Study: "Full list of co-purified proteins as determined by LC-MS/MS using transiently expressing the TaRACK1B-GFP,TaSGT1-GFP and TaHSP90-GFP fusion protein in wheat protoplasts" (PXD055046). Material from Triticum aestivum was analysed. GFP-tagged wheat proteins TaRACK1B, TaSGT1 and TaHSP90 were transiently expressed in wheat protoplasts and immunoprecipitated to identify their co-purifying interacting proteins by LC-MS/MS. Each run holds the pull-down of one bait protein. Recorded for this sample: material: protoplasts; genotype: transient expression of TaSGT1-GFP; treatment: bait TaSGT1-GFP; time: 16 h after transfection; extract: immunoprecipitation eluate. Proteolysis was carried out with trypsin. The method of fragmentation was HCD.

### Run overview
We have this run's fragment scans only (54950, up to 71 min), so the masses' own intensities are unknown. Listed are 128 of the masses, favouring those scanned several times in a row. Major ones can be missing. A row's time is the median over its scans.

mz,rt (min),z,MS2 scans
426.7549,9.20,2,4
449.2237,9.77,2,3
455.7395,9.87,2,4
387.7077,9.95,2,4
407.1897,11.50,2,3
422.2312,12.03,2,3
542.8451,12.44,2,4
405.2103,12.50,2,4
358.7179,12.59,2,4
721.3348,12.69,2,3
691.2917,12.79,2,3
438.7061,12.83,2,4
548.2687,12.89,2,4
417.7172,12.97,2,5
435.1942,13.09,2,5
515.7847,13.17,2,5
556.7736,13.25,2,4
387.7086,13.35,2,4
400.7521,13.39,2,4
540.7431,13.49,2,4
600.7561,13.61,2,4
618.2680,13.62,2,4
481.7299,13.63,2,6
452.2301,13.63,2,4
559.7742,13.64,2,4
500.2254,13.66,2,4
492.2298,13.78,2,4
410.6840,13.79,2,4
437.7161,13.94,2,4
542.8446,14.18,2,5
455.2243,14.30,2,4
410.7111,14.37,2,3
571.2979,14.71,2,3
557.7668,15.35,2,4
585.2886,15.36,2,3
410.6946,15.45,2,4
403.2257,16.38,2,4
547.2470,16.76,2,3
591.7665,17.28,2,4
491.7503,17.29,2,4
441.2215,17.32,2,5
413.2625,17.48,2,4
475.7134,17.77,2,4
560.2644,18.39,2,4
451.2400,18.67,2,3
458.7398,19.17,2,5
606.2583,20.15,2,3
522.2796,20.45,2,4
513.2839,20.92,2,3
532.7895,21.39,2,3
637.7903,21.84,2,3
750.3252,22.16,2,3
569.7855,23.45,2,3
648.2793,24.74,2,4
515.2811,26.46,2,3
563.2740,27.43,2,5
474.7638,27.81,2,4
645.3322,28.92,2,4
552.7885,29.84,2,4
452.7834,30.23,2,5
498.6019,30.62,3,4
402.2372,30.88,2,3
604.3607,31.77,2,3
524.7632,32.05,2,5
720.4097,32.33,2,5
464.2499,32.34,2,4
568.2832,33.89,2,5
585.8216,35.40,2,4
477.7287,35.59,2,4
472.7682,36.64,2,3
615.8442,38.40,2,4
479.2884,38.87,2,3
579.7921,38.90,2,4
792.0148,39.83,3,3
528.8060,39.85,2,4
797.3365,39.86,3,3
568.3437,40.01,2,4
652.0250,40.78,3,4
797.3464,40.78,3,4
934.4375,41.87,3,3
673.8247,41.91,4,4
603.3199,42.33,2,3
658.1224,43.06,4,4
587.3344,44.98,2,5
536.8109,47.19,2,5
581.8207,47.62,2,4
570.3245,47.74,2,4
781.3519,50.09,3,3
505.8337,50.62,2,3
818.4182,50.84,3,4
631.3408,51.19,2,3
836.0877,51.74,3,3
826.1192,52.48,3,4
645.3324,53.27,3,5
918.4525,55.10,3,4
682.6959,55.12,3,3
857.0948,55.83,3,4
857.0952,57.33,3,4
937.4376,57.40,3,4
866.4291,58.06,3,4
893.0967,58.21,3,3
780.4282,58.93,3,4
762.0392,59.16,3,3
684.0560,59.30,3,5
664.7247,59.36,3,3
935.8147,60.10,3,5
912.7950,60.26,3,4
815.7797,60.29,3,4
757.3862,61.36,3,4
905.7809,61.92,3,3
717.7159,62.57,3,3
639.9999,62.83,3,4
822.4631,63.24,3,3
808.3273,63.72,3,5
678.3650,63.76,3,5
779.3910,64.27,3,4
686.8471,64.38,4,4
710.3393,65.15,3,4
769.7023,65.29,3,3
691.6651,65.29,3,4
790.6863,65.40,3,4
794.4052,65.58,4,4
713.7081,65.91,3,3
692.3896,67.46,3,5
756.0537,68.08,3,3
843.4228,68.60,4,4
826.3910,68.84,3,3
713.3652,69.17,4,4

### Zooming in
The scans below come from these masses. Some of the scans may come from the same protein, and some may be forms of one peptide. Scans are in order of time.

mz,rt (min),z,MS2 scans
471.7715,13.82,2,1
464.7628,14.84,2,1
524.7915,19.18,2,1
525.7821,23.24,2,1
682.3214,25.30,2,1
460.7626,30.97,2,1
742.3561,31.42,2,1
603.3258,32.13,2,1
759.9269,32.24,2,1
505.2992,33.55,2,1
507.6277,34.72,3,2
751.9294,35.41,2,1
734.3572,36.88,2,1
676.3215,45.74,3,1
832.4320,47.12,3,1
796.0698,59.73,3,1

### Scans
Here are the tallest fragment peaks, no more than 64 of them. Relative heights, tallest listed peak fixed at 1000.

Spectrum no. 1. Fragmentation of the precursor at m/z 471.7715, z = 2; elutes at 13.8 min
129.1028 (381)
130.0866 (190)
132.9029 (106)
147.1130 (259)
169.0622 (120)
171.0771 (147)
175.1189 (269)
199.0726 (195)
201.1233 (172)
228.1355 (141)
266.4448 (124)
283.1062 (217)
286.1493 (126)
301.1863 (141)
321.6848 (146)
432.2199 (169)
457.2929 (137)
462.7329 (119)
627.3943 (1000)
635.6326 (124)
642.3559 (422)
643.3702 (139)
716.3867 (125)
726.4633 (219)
Proposed peptide: ESVGIRPGK
Assignment confidence: confident
Lower-ranked matches: -
From: a variant or close relative of Large ribosomal subunit protein uL4 C-terminal domain-containing protein (CFC21_007466, A0A9R1IRE6)
Ion assignments:
- y(1)-H2O+, 129.1028
- y(1)-NH3+, 130.0866
- y(1)+, 147.1130
- b(2)-H2O+, 199.0726
- y(3)+, 301.1863
- b(6)++, 321.6848
- y(4)+, 457.2929
- y(6)+, 627.3943
- b(6)+, 642.3559
- y(7)+, 726.4633

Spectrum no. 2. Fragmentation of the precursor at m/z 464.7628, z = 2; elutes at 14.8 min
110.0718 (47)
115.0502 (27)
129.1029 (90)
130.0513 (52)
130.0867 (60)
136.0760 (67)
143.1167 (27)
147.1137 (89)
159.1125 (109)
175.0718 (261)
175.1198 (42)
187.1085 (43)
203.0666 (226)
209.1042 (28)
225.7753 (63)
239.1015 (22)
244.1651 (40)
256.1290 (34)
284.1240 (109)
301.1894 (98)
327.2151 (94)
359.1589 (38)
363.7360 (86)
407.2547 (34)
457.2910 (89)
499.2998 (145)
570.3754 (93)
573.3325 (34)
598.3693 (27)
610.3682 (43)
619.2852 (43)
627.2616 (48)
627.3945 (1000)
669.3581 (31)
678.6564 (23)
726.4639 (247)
Proposed peptide: DSVGIRPGK
Assignment confidence: confident
Lower-ranked matches: -
From: Large ribosomal subunit protein uL4 C-terminal domain-containing protein (CFC21_007466, A0A9R1IRE6)
Ion assignments:
- y(1)-H2O+, 129.1029
- y(1)-NH3+, 130.0867
- y(1)+, 147.1137
- a(2)+, 175.0718
- y(2)-NH3+, 187.1085
- b(2)+, 203.0666
- b(3)-H2O+, 284.1240
- y(3)+, 301.1894
- internal-GIR, 327.2151
- b(4)+, 359.1589
- y(7)++, 363.7360
- y(8)++, 407.2547
- y(4)+, 457.2910
- y(5)+, 570.3754
- y(6)-NH3+, 610.3682
- y(6)+, 627.3945
- y(7)+, 726.4639

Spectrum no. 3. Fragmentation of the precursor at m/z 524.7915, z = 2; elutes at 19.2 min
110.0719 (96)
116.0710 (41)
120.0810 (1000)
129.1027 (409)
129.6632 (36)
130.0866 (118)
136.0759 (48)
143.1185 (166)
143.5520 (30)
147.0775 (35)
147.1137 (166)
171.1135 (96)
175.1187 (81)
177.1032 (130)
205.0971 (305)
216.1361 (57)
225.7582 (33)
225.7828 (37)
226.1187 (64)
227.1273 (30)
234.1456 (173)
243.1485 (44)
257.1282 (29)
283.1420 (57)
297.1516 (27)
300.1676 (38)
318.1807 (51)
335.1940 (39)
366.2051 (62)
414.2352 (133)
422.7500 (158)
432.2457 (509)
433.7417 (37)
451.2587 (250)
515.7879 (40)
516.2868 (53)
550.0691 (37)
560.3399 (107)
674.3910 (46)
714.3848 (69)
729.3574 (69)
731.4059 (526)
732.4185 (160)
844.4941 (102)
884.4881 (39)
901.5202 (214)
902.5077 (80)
Proposed peptide: FGLGNKPTSK
Assignment confidence: confident
Lower-ranked matches: -
From: inorganic diphosphatase (CFC21_084689, A0A9R1L7T6)
Ion assignments:
- imm F, 120.0810
- y(1)-H2O+, 129.1027
- y(1)-NH3+, 130.0866
- internal-GL-CO, 143.1185
- y(1)+, 147.1137
- internal-GL, 171.1135
- a(2)+, 177.1032
- b(2)+, 205.0971
- y(2)-H2O+, 216.1361
- y(2)+, 234.1456
- b(3)-H2O+, 300.1676
- b(3)+, 318.1807
- y(3)+, 335.1940
- y(7)++, 366.2051
- y(4)-H2O+, 414.2352
- y(8)++, 422.7500
- y(4)+, 432.2457
- y(9)++, 451.2587
- precursor-H2O++, 515.7879
- precursor-NH3++, 516.2868
- y(5)+, 560.3399
- y(6)+, 674.3910
- b(7)+, 714.3848
- y(7)+, 731.4059
- y(8)+, 844.4941
- y(9)-NH3+, 884.4881
- y(9)+, 901.5202

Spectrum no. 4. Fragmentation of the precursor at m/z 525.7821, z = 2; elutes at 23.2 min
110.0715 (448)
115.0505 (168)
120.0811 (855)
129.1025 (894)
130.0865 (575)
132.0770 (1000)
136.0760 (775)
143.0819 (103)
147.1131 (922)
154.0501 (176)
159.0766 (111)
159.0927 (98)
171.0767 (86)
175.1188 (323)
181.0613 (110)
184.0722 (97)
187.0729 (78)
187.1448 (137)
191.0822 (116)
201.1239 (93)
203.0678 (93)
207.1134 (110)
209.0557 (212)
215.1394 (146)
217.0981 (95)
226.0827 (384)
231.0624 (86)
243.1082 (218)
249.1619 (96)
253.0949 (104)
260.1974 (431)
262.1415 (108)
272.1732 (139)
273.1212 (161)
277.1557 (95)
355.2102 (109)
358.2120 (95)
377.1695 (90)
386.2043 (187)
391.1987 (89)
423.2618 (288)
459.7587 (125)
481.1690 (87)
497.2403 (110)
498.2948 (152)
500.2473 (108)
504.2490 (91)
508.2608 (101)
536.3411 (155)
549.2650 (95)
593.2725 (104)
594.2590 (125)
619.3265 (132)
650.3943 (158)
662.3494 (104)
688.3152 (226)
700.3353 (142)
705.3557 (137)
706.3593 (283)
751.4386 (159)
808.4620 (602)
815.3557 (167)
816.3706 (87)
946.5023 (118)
Proposed peptide: NQGTNLYLK
Assignment confidence: confident
Lower-ranked matches: -
From: Polyadenylate-binding protein (CFC21_097917, A0A9R1LVJ6)
Ion assignments:
- y(1)-H2O+, 129.1025
- y(1)-NH3+, 130.0865
- imm Y, 136.0760
- y(1)+, 147.1131
- b(2)-NH3+, 226.0827
- b(2)+, 243.1082
- y(2)+, 260.1974
- internal-GTN, 273.1212
- internal-GTNL, 386.2043
- internal-NLY, 391.1987
- y(3)+, 423.2618
- y(8)-H2O++, 459.7587
- y(4)+, 536.3411
- y(5)+, 650.3943
- y(6)+, 751.4386
- y(7)+, 808.4620

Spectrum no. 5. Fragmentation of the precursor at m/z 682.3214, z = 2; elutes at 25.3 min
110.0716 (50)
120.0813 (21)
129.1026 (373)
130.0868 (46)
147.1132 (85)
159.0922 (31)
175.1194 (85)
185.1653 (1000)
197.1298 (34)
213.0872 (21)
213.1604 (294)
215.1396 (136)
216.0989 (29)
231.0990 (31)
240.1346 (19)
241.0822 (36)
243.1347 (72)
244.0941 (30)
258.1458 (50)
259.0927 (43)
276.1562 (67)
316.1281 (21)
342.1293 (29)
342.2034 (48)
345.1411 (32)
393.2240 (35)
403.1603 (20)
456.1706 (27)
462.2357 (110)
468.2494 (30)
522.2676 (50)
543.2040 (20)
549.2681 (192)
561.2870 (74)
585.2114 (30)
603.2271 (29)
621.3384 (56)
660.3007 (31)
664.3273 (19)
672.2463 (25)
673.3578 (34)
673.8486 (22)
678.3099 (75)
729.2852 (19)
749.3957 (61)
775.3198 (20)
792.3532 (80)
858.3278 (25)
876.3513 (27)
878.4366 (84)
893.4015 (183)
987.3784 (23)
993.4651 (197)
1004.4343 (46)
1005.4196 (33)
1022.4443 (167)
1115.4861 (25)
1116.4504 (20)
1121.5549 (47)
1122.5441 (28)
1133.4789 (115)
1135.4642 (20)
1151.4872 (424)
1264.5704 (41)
Proposed peptide: VIEETNESWEK
Assignment confidence: confident
Lower-ranked matches: -
From: inorganic diphosphatase (CFC21_084689, A0A9R1L7T6)
Ion assignments:
- y(1)-H2O+, 129.1026
- y(1)-NH3+, 130.0868
- y(1)+, 147.1132
- imm W, 159.0922
- a(2)+, 185.1653
- internal-ET-H2O, 213.0872
- b(2)+, 213.1604
- internal-IE-CO, 215.1396
- internal-TN, 216.0989
- internal-ET, 231.0990
- internal-EE-H2O, 241.0822
- internal-IE, 243.1347
- internal-NE, 244.0941
- y(2)-H2O+, 258.1458
- internal-EE, 259.0927
- y(2)+, 276.1562
- internal-WE, 316.1281
- b(3)+, 342.2034
- internal-ETN, 345.1411
- internal-ESW, 403.1603
- y(3)+, 462.2357
- y(4)+, 549.2681
- y(5)-H2O+, 660.3007
- y(5)+, 678.3099
- y(6)-NH3+, 775.3198
- y(6)+, 792.3532
- y(7)+, 893.4015
- y(8)-H2O+, 1004.4343
- y(8)-NH3+, 1005.4196
- y(8)+, 1022.4443
- y(9)-H2O+, 1133.4789
- y(9)+, 1151.4872
- y(10)+, 1264.5704

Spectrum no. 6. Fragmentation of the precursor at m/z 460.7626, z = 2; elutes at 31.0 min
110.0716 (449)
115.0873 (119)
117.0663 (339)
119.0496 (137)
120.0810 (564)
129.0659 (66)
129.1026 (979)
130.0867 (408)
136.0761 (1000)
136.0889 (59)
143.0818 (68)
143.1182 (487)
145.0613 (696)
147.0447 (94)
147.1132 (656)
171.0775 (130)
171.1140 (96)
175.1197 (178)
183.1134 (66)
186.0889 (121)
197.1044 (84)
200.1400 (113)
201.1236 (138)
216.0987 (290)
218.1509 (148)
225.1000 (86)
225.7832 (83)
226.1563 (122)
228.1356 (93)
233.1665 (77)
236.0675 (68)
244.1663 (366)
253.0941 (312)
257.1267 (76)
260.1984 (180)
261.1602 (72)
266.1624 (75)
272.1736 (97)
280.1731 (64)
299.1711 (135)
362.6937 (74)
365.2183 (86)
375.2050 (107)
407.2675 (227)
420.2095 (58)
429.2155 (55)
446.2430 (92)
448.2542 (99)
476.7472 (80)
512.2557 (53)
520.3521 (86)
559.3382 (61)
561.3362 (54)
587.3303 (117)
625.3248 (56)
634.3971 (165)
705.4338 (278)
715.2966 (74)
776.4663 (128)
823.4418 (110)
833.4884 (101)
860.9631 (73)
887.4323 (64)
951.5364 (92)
Proposed peptide: SGAANIFIK
Assignment confidence: confident
Lower-ranked matches: -
From: Polyadenylate-binding protein (CFC21_097917, A0A9R1LVJ6)
Ion assignments:
- a(2)+, 117.0663
- imm F, 120.0810
- y(1)-H2O+, 129.1026
- y(1)-NH3+, 130.0867
- b(2)+, 145.0613
- y(1)+, 147.1132
- b(3)+, 216.0987
- internal-AAN, 257.1267
- y(2)+, 260.1984
- internal-ANI, 299.1711
- internal-NIF, 375.2050
- y(3)+, 407.2675
- internal-ANIF, 446.2430
- y(4)+, 520.3521
- y(5)+, 634.3971
- y(6)+, 705.4338
- y(7)+, 776.4663
- y(8)+, 833.4884

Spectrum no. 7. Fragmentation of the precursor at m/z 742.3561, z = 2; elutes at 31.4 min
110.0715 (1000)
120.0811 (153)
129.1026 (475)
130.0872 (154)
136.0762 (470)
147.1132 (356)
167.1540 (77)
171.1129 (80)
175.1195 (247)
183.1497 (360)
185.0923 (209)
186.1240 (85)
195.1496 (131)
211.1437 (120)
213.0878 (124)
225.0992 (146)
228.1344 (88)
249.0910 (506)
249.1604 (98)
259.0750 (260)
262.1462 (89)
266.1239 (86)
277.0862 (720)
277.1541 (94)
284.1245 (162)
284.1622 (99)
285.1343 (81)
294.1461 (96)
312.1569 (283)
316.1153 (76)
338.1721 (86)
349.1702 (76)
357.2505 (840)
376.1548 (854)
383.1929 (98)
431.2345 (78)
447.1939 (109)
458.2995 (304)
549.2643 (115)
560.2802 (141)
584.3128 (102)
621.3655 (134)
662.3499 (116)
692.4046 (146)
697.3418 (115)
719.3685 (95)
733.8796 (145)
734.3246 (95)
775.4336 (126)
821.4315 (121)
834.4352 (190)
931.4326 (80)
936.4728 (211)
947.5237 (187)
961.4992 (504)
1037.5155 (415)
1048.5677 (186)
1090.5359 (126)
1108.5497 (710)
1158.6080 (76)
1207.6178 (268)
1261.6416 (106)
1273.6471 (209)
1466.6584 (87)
Proposed peptide: M[Oxidation]EVATDEAYTPIK
Assignment confidence: confident
Lower-ranked matches: -
From: inorganic diphosphatase (CFC21_084689, A0A9R1L7T6)
Ion assignments:
- y(1)-H2O+, 129.1026
- y(1)-NH3+, 130.0872
- imm Y, 136.0762
- y(1)+, 147.1132
- internal-VA, 171.1129
- internal-PI-CO, 183.1497
- internal-PI, 211.1437
- b(2)-CH4SO+, 213.0878
- a(2)+, 249.0910
- b(2)-H2O+, 259.0750
- b(2)+, 277.0862
- b(3)-CH4SO+, 312.1569
- internal-DEA, 316.1153
- y(3)+, 357.2505
- b(3)+, 376.1548
- b(4)-CH4SO+, 383.1929
- b(4)+, 447.1939
- y(4)+, 458.2995
- y(5)+, 621.3655
- y(6)+, 692.4046
- y(7)+, 821.4315
- y(8)+, 936.4728
- y(9)+, 1037.5155
- y(10)-H2O+, 1090.5359
- y(10)+, 1108.5497
- y(11)+, 1207.6178

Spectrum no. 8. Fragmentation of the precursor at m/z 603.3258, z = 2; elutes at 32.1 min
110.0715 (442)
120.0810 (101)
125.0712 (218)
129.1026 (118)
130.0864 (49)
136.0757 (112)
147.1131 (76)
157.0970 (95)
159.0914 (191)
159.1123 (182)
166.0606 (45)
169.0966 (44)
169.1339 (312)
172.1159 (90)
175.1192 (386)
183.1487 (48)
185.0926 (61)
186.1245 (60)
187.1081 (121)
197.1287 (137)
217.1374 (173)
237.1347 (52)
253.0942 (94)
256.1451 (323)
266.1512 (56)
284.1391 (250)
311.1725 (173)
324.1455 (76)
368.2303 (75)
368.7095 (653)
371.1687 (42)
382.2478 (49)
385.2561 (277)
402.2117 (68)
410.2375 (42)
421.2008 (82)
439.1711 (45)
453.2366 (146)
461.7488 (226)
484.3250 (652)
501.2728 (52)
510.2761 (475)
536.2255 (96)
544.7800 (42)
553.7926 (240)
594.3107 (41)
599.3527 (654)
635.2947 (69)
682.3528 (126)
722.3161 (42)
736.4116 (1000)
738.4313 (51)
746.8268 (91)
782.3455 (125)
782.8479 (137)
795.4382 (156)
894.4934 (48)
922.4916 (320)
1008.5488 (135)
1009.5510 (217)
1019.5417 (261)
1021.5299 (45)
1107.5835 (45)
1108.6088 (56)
Proposed peptide: VSPWHDVPLR
Assignment confidence: confident
Lower-ranked matches: -
From: inorganic diphosphatase (CFC21_084689, A0A9R1L7T6)
Ion assignments:
- imm H, 110.0715
- internal-SP-CO, 157.0970
- imm W, 159.0914
- a(2)+, 159.1123
- b(2)-H2O+, 169.0966
- internal-VP-CO, 169.1339
- y(1)+, 175.1192
- internal-SP, 185.0926
- b(2)+, 187.1081
- internal-VP, 197.1287
- internal-HD, 253.0942
- internal-PW-CO, 256.1451
- b(3)-H2O+, 266.1512
- internal-PW, 284.1391
- internal-WH, 324.1455
- y(3)-NH3+, 368.2303
- y(6)++, 368.7095
- y(3)+, 385.2561
- internal-PWH, 421.2008
- internal-WHD, 439.1711
- y(7)-NH3++, 453.2366
- y(7)++, 461.7488
- y(4)+, 484.3250
- y(8)-H2O++, 501.2728
- y(8)++, 510.2761
- internal-PWHD, 536.2255
- y(9)++, 553.7926
- y(5)+, 599.3527
- internal-PWHDV, 635.2947
- y(6)+, 736.4116
- y(7)+, 922.4916
- y(8)+, 1019.5417

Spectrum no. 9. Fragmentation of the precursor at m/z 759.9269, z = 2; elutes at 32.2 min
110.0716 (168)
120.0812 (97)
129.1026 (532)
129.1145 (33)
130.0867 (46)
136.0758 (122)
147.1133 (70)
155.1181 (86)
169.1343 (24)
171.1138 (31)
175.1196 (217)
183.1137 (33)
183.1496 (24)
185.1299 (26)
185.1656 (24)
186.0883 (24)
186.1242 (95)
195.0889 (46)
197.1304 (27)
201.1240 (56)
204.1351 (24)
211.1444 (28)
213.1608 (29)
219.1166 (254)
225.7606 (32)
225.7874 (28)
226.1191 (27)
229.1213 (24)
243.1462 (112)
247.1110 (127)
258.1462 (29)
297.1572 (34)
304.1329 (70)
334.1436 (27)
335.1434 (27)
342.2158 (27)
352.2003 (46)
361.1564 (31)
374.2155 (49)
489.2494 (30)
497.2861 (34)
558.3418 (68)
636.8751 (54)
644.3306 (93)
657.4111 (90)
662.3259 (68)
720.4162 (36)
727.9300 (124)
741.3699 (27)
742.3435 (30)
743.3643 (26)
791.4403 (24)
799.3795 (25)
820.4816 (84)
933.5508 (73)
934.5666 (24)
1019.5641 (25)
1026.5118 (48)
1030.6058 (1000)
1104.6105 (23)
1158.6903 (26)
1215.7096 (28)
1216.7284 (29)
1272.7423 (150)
Proposed peptide: M[Oxidation]VGGKPLYVALAQR
Assignment confidence: confident
Lower-ranked matches: -
From: Polyadenylate-binding protein (CFC21_097917, A0A9R1LVJ6)
Ion assignments:
- imm R, 129.1145
- imm Y, 136.0758
- internal-VA, 171.1138
- y(1)+, 175.1196
- b(2)-CH4SO+, 183.1137
- internal-PL-CO, 183.1496
- internal-AL, 185.1299
- internal-GK, 186.1242
- internal-PL, 211.1444
- a(2)+, 219.1166
- internal-GGK, 243.1462
- b(2)+, 247.1110
- b(4)-CH4SO+, 297.1572
- b(3)+, 304.1329
- internal-VGGK, 342.2158
- b(4)+, 361.1564
- y(3)+, 374.2155
- b(5)+, 489.2494
- y(5)+, 558.3418
- y(12)++, 636.8751
- y(6)+, 657.4111
- precursor-CH4SO++, 727.9300
- y(8)+, 933.5508
- y(9)+, 1030.6058
- y(10)+, 1158.6903
- y(11)+, 1215.7096
- y(12)+, 1272.7423

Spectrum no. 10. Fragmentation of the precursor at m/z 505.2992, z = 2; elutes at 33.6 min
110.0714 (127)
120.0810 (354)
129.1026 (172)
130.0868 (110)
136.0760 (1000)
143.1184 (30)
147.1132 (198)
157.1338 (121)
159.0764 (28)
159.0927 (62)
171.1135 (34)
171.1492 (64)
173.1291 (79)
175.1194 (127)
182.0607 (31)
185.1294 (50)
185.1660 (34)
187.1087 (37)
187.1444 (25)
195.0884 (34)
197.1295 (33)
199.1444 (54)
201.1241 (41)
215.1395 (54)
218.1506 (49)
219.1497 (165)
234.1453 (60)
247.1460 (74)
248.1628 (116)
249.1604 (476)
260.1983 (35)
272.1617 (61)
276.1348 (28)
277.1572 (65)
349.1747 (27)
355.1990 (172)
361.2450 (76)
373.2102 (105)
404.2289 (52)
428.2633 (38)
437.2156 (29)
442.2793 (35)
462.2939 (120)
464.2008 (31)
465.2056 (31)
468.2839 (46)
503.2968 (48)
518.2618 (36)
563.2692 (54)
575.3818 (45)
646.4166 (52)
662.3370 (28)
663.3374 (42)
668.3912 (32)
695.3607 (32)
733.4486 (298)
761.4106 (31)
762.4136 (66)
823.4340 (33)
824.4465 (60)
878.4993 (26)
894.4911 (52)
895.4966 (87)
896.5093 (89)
Proposed peptide: LYSAITITK
Assignment confidence: confident
Lower-ranked matches: -
From: Eukaryotic translation initiation factor 3 subunit L (CFC21_034793, A0A9R1F4G0)
Ion assignments:
- y(1)-H2O+, 129.1026
- y(1)-NH3+, 130.0868
- imm Y, 136.0760
- y(1)+, 147.1132
- internal-AI-CO, 157.1338
- internal-SA, 159.0764
- internal-AI, 185.1294
- internal-IT-CO, 187.1444
- internal-IT-H2O, 197.1295
- internal-IT, 215.1395
- y(2)+, 248.1628
- a(2)+, 249.1604
- internal-SAI, 272.1617
- b(2)+, 277.1572
- y(3)+, 361.2450
- internal-SAIT, 373.2102
- y(4)+, 462.2939
- y(5)+, 575.3818
- y(6)+, 646.4166
- y(7)+, 733.4486
- y(8)-H2O+, 878.4993
- y(8)+, 896.5093

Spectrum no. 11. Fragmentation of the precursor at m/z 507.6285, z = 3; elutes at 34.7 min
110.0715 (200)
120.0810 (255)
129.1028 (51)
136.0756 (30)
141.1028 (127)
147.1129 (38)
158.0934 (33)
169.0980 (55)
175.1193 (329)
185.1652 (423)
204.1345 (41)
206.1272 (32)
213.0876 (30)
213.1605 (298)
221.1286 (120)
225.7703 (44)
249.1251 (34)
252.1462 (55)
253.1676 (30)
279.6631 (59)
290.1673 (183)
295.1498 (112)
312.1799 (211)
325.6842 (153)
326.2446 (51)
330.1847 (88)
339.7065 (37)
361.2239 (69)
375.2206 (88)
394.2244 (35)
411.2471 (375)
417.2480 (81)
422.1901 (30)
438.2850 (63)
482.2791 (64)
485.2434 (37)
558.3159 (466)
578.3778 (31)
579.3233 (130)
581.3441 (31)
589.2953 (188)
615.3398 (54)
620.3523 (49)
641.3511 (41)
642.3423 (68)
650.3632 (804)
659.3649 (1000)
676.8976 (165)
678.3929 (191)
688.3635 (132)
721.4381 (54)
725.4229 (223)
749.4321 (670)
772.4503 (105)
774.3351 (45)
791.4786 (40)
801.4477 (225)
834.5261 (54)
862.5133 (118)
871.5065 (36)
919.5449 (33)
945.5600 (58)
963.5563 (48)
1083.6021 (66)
Proposed peptide: APIRPDVITFVHR
Assignment confidence: confident
Lower-ranked matches: -
From: Large ribosomal subunit protein uL4 C-terminal domain-containing protein (CFC21_007466, A0A9R1IRE6)
Ion assignments:
- imm H, 110.0715
- imm F, 120.0810
- a(2)+, 141.1028
- y(1)-NH3+, 158.0934
- b(2)+, 169.0980
- y(1)+, 175.1193
- internal-VI-CO, 185.1652
- y(3)++, 206.1272
- internal-PD, 213.0876
- internal-VI, 213.1605
- internal-TF-CO, 221.1286
- internal-TF, 249.1251
- y(4)++, 279.6631
- y(2)-NH3+, 295.1498
- y(2)+, 312.1799
- b(6)++, 325.6842
- y(5)++, 330.1847
- b(7)++, 375.2206
- y(3)-NH3+, 394.2244
- y(3)+, 411.2471
- b(4)+, 438.2850
- b(9)++, 482.2791
- y(4)+, 558.3159
- internal-PIRPD, 579.3233
- y(10)++, 620.3523
- y(5)-H2O+, 641.3511
- y(5)-NH3+, 642.3423
- b(6)+, 650.3632
- y(5)+, 659.3649
- y(11)++, 676.8976
- internal-PIRPDV, 678.3929
- a(7)+, 721.4381
- y(12)++, 725.4229
- b(7)+, 749.4321
- y(6)+, 772.4503
- a(8)+, 834.5261
- b(8)+, 862.5133
- y(7)+, 871.5065
- b(9)-H2O+, 945.5600
- b(9)+, 963.5563
- y(9)+, 1083.6021

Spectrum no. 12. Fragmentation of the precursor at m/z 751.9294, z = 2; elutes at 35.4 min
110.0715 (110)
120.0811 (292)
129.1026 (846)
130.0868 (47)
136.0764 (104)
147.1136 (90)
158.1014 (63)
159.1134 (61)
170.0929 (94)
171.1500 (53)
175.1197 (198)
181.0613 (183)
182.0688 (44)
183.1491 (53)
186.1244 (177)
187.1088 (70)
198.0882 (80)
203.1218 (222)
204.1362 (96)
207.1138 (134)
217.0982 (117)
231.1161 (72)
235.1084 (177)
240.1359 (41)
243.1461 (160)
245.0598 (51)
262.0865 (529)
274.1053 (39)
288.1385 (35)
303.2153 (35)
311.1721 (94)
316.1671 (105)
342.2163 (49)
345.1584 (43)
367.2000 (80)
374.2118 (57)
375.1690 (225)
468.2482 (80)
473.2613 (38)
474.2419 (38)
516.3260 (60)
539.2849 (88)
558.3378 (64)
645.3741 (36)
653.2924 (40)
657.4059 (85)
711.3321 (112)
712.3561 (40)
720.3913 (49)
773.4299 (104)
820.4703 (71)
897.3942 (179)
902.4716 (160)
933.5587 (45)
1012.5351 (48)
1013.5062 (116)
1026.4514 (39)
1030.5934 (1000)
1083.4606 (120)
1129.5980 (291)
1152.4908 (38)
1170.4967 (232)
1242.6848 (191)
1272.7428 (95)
Against scan 9, the neutral mass is about 16.00 Da lighter. Shared peaks include that scan's y(1)+, y(3)+, y(5)+, y(6)+, y(8)+, y(9)+ and y(12)+. Shifted by that mass: scan 9's b(2)+ to 231.1161, b(3)+ to 288.1385, b(4)+ to 345.1584, b(5)+ to 473.2613.
Proposed peptide: MVGGKPLYVALAQR
Assignment confidence: confident
Lower-ranked matches: -
From: Polyadenylate-binding protein (CFC21_097917, A0A9R1LVJ6)
Ion assignments:
- imm Y, 136.0764
- y(1)+, 175.1197
- a(2)+, 203.1218
- b(2)+, 231.1161
- internal-GGK, 243.1461
- b(3)+, 288.1385
- internal-VGGK, 342.2163
- b(4)+, 345.1584
- y(3)+, 374.2118
- b(5)+, 473.2613
- y(5)+, 558.3378
- y(6)+, 657.4059
- y(7)+, 820.4703
- y(8)+, 933.5587
- y(9)+, 1030.5934
- y(12)+, 1272.7428
Likely also present: FSVSGEGEGDATYGK, charge 2, m/z 752.33; its peaks: y(1)+ 147.1136, y(2)+ 204.1362, b(2)+ 235.1084, y(3)+ 367.2000, y(4)+ 468.2482, y(5)+ 539.2849, y(7)+ 711.3321, y(9)+ 897.3942, y(11)+ 1083.4606, y(12)+ 1170.4967

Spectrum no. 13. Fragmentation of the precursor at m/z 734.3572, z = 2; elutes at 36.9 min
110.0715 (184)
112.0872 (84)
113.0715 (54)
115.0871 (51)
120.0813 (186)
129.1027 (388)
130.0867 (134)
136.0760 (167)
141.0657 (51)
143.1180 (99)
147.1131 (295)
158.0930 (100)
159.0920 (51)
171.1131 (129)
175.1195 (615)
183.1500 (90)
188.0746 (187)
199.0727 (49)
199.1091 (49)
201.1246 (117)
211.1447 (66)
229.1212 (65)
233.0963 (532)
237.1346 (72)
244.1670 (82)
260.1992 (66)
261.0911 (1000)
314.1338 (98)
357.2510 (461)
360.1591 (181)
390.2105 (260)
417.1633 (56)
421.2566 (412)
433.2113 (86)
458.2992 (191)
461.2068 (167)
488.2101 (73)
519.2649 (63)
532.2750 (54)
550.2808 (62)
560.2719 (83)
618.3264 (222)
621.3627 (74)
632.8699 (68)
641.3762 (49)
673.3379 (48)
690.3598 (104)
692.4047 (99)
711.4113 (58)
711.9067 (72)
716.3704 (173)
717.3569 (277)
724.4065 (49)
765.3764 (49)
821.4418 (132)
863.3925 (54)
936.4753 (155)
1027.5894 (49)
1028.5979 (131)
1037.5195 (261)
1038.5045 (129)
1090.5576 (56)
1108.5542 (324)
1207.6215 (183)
Relative to scan 7, this peptide measures about 16.00 Da lighter. Shared peaks include that scan's y(4)+, y(5)+, y(6)+, y(7)+, y(8)+, y(9)+, y(10)+ and y(11)+. Moved by the same mass: scan 7's b(2)+ to 261.0911, b(3)+ to 360.1591.
Proposed peptide: MEVATDEAYTPIK
Assignment confidence: confident
Lower-ranked matches: -
From: inorganic diphosphatase (CFC21_084689, A0A9R1L7T6)
Ion assignments:
- y(1)-H2O+, 129.1027
- y(1)-NH3+, 130.0867
- imm Y, 136.0760
- internal-VA-CO, 143.1180
- y(1)+, 147.1131
- internal-VA, 171.1131
- internal-PI-CO, 183.1500
- internal-TP, 199.1091
- internal-EV-CO, 201.1246
- internal-PI, 211.1447
- internal-EV, 229.1212
- a(2)+, 233.0963
- y(2)+, 260.1992
- b(2)+, 261.0911
- y(3)+, 357.2510
- b(3)+, 360.1591
- internal-ATDE, 417.1633
- internal-AYTP, 433.2113
- y(4)+, 458.2992
- y(9)++, 519.2649
- y(5)+, 621.3627
- y(6)+, 692.4047
- y(7)+, 821.4418
- y(8)+, 936.4753
- y(9)+, 1037.5195
- y(10)-H2O+, 1090.5576
- y(10)+, 1108.5542
- y(11)+, 1207.6215

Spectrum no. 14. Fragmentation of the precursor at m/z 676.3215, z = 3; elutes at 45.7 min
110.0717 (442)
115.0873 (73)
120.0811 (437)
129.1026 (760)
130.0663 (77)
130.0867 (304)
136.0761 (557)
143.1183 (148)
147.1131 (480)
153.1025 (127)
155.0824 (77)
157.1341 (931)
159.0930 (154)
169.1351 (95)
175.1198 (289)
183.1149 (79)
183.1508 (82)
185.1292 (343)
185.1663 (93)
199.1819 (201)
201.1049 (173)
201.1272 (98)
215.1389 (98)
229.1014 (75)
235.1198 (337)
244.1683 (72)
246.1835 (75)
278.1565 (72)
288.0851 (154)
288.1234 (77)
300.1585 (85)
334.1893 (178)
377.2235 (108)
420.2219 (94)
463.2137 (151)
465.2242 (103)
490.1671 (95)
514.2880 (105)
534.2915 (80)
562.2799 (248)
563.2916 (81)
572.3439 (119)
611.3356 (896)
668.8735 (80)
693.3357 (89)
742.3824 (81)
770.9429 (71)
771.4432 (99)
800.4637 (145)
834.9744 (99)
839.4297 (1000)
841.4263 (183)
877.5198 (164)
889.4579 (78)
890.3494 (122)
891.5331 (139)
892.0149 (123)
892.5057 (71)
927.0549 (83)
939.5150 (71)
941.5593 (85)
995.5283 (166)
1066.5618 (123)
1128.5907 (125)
Proposed peptide: ALDGDMATDAAGVPMPHVMK
Assignment confidence: fairly confident
Lower-ranked matches: -
From: Large ribosomal subunit protein uL4 C-terminal domain-containing protein (CFC21_007466, A0A9R1IRE6)
Ion assignments:
- imm H, 110.0717
- y(1)-H2O+, 129.1026
- y(1)-NH3+, 130.0867
- y(1)+, 147.1131
- a(2)+, 157.1341
- b(2)+, 185.1292
- internal-PM, 229.1014
- internal-PH, 235.1198
- y(2)+, 278.1565
- internal-DGD, 288.0851
- internal-ATD, 288.1234
- b(3)+, 300.1585
- internal-PHV, 334.1893
- y(3)+, 377.2235
- y(7)++, 420.2219
- internal-PMPH, 463.2137
- y(4)+, 514.2880
- y(5)+, 611.3356
- y(6)+, 742.3824
- y(7)+, 839.4297
- b(9)+, 890.3494
- y(9)+, 995.5283
- y(10)+, 1066.5618

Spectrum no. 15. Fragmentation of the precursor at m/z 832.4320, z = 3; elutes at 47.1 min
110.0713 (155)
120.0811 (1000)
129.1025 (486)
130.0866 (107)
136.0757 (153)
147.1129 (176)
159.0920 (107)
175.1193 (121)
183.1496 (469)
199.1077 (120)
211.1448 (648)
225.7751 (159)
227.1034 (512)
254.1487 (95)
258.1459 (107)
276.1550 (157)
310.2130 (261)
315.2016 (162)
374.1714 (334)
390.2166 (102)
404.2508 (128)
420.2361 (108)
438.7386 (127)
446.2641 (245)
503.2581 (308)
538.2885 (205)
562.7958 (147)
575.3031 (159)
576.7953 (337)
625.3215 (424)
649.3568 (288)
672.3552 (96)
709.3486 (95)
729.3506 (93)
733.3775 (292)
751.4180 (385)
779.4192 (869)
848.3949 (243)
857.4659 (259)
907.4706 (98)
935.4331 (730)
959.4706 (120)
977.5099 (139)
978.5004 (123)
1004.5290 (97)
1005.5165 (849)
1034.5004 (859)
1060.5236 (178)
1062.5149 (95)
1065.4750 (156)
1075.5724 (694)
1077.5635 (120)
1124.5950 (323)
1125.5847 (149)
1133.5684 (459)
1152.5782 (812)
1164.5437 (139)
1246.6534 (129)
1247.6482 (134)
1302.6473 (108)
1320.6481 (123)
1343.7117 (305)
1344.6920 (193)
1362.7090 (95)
Proposed peptide: GHRIESVPEFPLVVSDSAEGIEK
Assignment confidence: confident
Lower-ranked matches: -
From: Large ribosomal subunit protein uL4 C-terminal domain-containing protein (CFC21_007466, A0A9R1IRE6)
Ion assignments:
- imm H, 110.0713
- imm F, 120.0811
- y(1)-H2O+, 129.1025
- y(1)-NH3+, 130.0866
- y(1)+, 147.1129
- internal-PL-CO, 183.1496
- internal-PE-CO, 199.1077
- internal-PL, 211.1448
- internal-PE, 227.1034
- y(2)-H2O+, 258.1459
- y(2)+, 276.1550
- internal-PLV, 310.2130
- internal-PEF, 374.1714
- b(7)++, 390.2166
- b(8)++, 438.7386
- y(4)+, 446.2641
- b(9)++, 503.2581
- y(5)+, 575.3031
- b(10)++, 576.7953
- b(11)++, 625.3215
- y(13)++, 672.3552
- y(7)+, 733.3775
- a(7)+, 751.4180
- b(7)+, 779.4192
- y(8)+, 848.3949
- y(9)+, 935.4331
- b(9)+, 1005.5165
- y(10)+, 1034.5004
- y(11)+, 1133.5684
- b(10)+, 1152.5782
- y(12)+, 1246.6534
- y(12)+ isotope, 1247.6482
- y(13)+, 1343.7117
- b(12)-H2O+, 1344.6920
- b(12)+, 1362.7090

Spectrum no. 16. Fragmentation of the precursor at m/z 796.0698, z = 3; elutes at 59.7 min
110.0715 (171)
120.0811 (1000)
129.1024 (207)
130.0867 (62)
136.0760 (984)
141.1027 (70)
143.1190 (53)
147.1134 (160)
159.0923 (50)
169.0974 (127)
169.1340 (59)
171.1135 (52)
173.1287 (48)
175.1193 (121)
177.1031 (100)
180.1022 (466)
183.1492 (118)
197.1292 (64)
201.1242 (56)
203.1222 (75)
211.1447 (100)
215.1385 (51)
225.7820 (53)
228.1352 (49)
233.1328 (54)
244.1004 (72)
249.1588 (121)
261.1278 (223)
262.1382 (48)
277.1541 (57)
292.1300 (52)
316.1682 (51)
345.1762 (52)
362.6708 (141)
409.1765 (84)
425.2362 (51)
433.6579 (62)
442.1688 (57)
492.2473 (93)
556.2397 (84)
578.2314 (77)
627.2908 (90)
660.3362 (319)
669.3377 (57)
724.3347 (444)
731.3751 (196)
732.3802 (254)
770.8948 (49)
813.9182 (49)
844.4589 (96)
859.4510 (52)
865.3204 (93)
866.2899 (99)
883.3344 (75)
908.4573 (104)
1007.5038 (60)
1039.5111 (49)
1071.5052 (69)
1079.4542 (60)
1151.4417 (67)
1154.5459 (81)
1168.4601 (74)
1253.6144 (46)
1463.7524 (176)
Proposed peptide: LM[Oxidation]LGESLYPLVDQLEHDQAAK
Assignment confidence: fairly confident
Lower-ranked matches: -
From: Polyadenylate-binding protein (CFC21_097917, A0A9R1LVJ6)
Ion assignments:
- imm H, 110.0715
- y(1)-H2O+, 129.1024
- y(1)-NH3+, 130.0867
- imm Y, 136.0760
- y(1)+, 147.1134
- b(2)-CH4SO+, 197.1292
- y(2)-NH3+, 201.1242
- a(2)+, 233.1328
- b(2)+, 261.1278
- y(6)+, 669.3377
- y(13)++, 732.3802
- y(14)++, 813.9182
- y(9)+, 1039.5111
- y(10)+, 1154.5459
- y(11)+, 1253.6144
- y(13)+, 1463.7524

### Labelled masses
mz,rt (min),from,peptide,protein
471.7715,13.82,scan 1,ESVGIRPGK,a variant or close relative of Large ribosomal subunit protein uL4 C-terminal domain-containing protein (A0A9R1IRE6)
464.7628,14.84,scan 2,DSVGIRPGK,Large ribosomal subunit protein uL4 C-terminal domain-containing protein (A0A9R1IRE6)
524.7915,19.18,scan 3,FGLGNKPTSK,inorganic diphosphatase (A0A9R1L7T6)
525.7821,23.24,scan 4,NQGTNLYLK,Polyadenylate-binding protein (A0A9R1LVJ6)
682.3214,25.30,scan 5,VIEETNESWEK,inorganic diphosphatase (A0A9R1L7T6)
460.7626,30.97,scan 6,SGAANIFIK,Polyadenylate-binding protein (A0A9R1LVJ6)
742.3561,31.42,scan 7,M[Oxidation]EVATDEAYTPIK,inorganic diphosphatase (A0A9R1L7T6)
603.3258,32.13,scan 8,VSPWHDVPLR,inorganic diphosphatase (A0A9R1L7T6)
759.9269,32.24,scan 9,M[Oxidation]VGGKPLYVALAQR,Polyadenylate-binding protein (A0A9R1LVJ6)
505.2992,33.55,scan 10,LYSAITITK,Eukaryotic translation initiation factor 3 subunit L (A0A9R1F4G0)
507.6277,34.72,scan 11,APIRPDVITFVHR,Large ribosomal subunit protein uL4 C-terminal domain-containing protein (A0A9R1IRE6)
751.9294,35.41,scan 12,MVGGKPLYVALAQR,Polyadenylate-binding protein (A0A9R1LVJ6)
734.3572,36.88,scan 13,MEVATDEAYTPIK,inorganic diphosphatase (A0A9R1L7T6)
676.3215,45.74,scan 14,ALDGDMATDAAGVPMPHVMK,Large ribosomal subunit protein uL4 C-terminal domain-containing protein (A0A9R1IRE6)
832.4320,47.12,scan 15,GHRIESVPEFPLVVSDSAEGIEK,Large ribosomal subunit protein uL4 C-terminal domain-containing protein (A0A9R1IRE6)
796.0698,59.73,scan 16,LM[Oxidation]LGESLYPLVDQLEHDQAAK,Polyadenylate-binding protein (A0A9R1LVJ6)

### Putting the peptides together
- Scans 1, 2, 11, 14 and 15: 5 peptides of Large ribosomal subunit protein uL4 C-terminal domain-containing protein (CFC21_007466, A0A9R1IRE6) or of its close relatives.
- Scans 3, 5, 7, 8 and 13: 4 peptides of inorganic diphosphatase (CFC21_084689, A0A9R1L7T6). These scans cover residues 77-86, 106-118, 248-257 and 263-273 of its 287 residues.
- Scans 4, 6, 9, 12 and 16: 4 peptides of Polyadenylate-binding protein (CFC21_097917, A0A9R1LVJ6). These scans cover residues 126-134, 320-328, 388-401 and 581-601 of its 662 residues.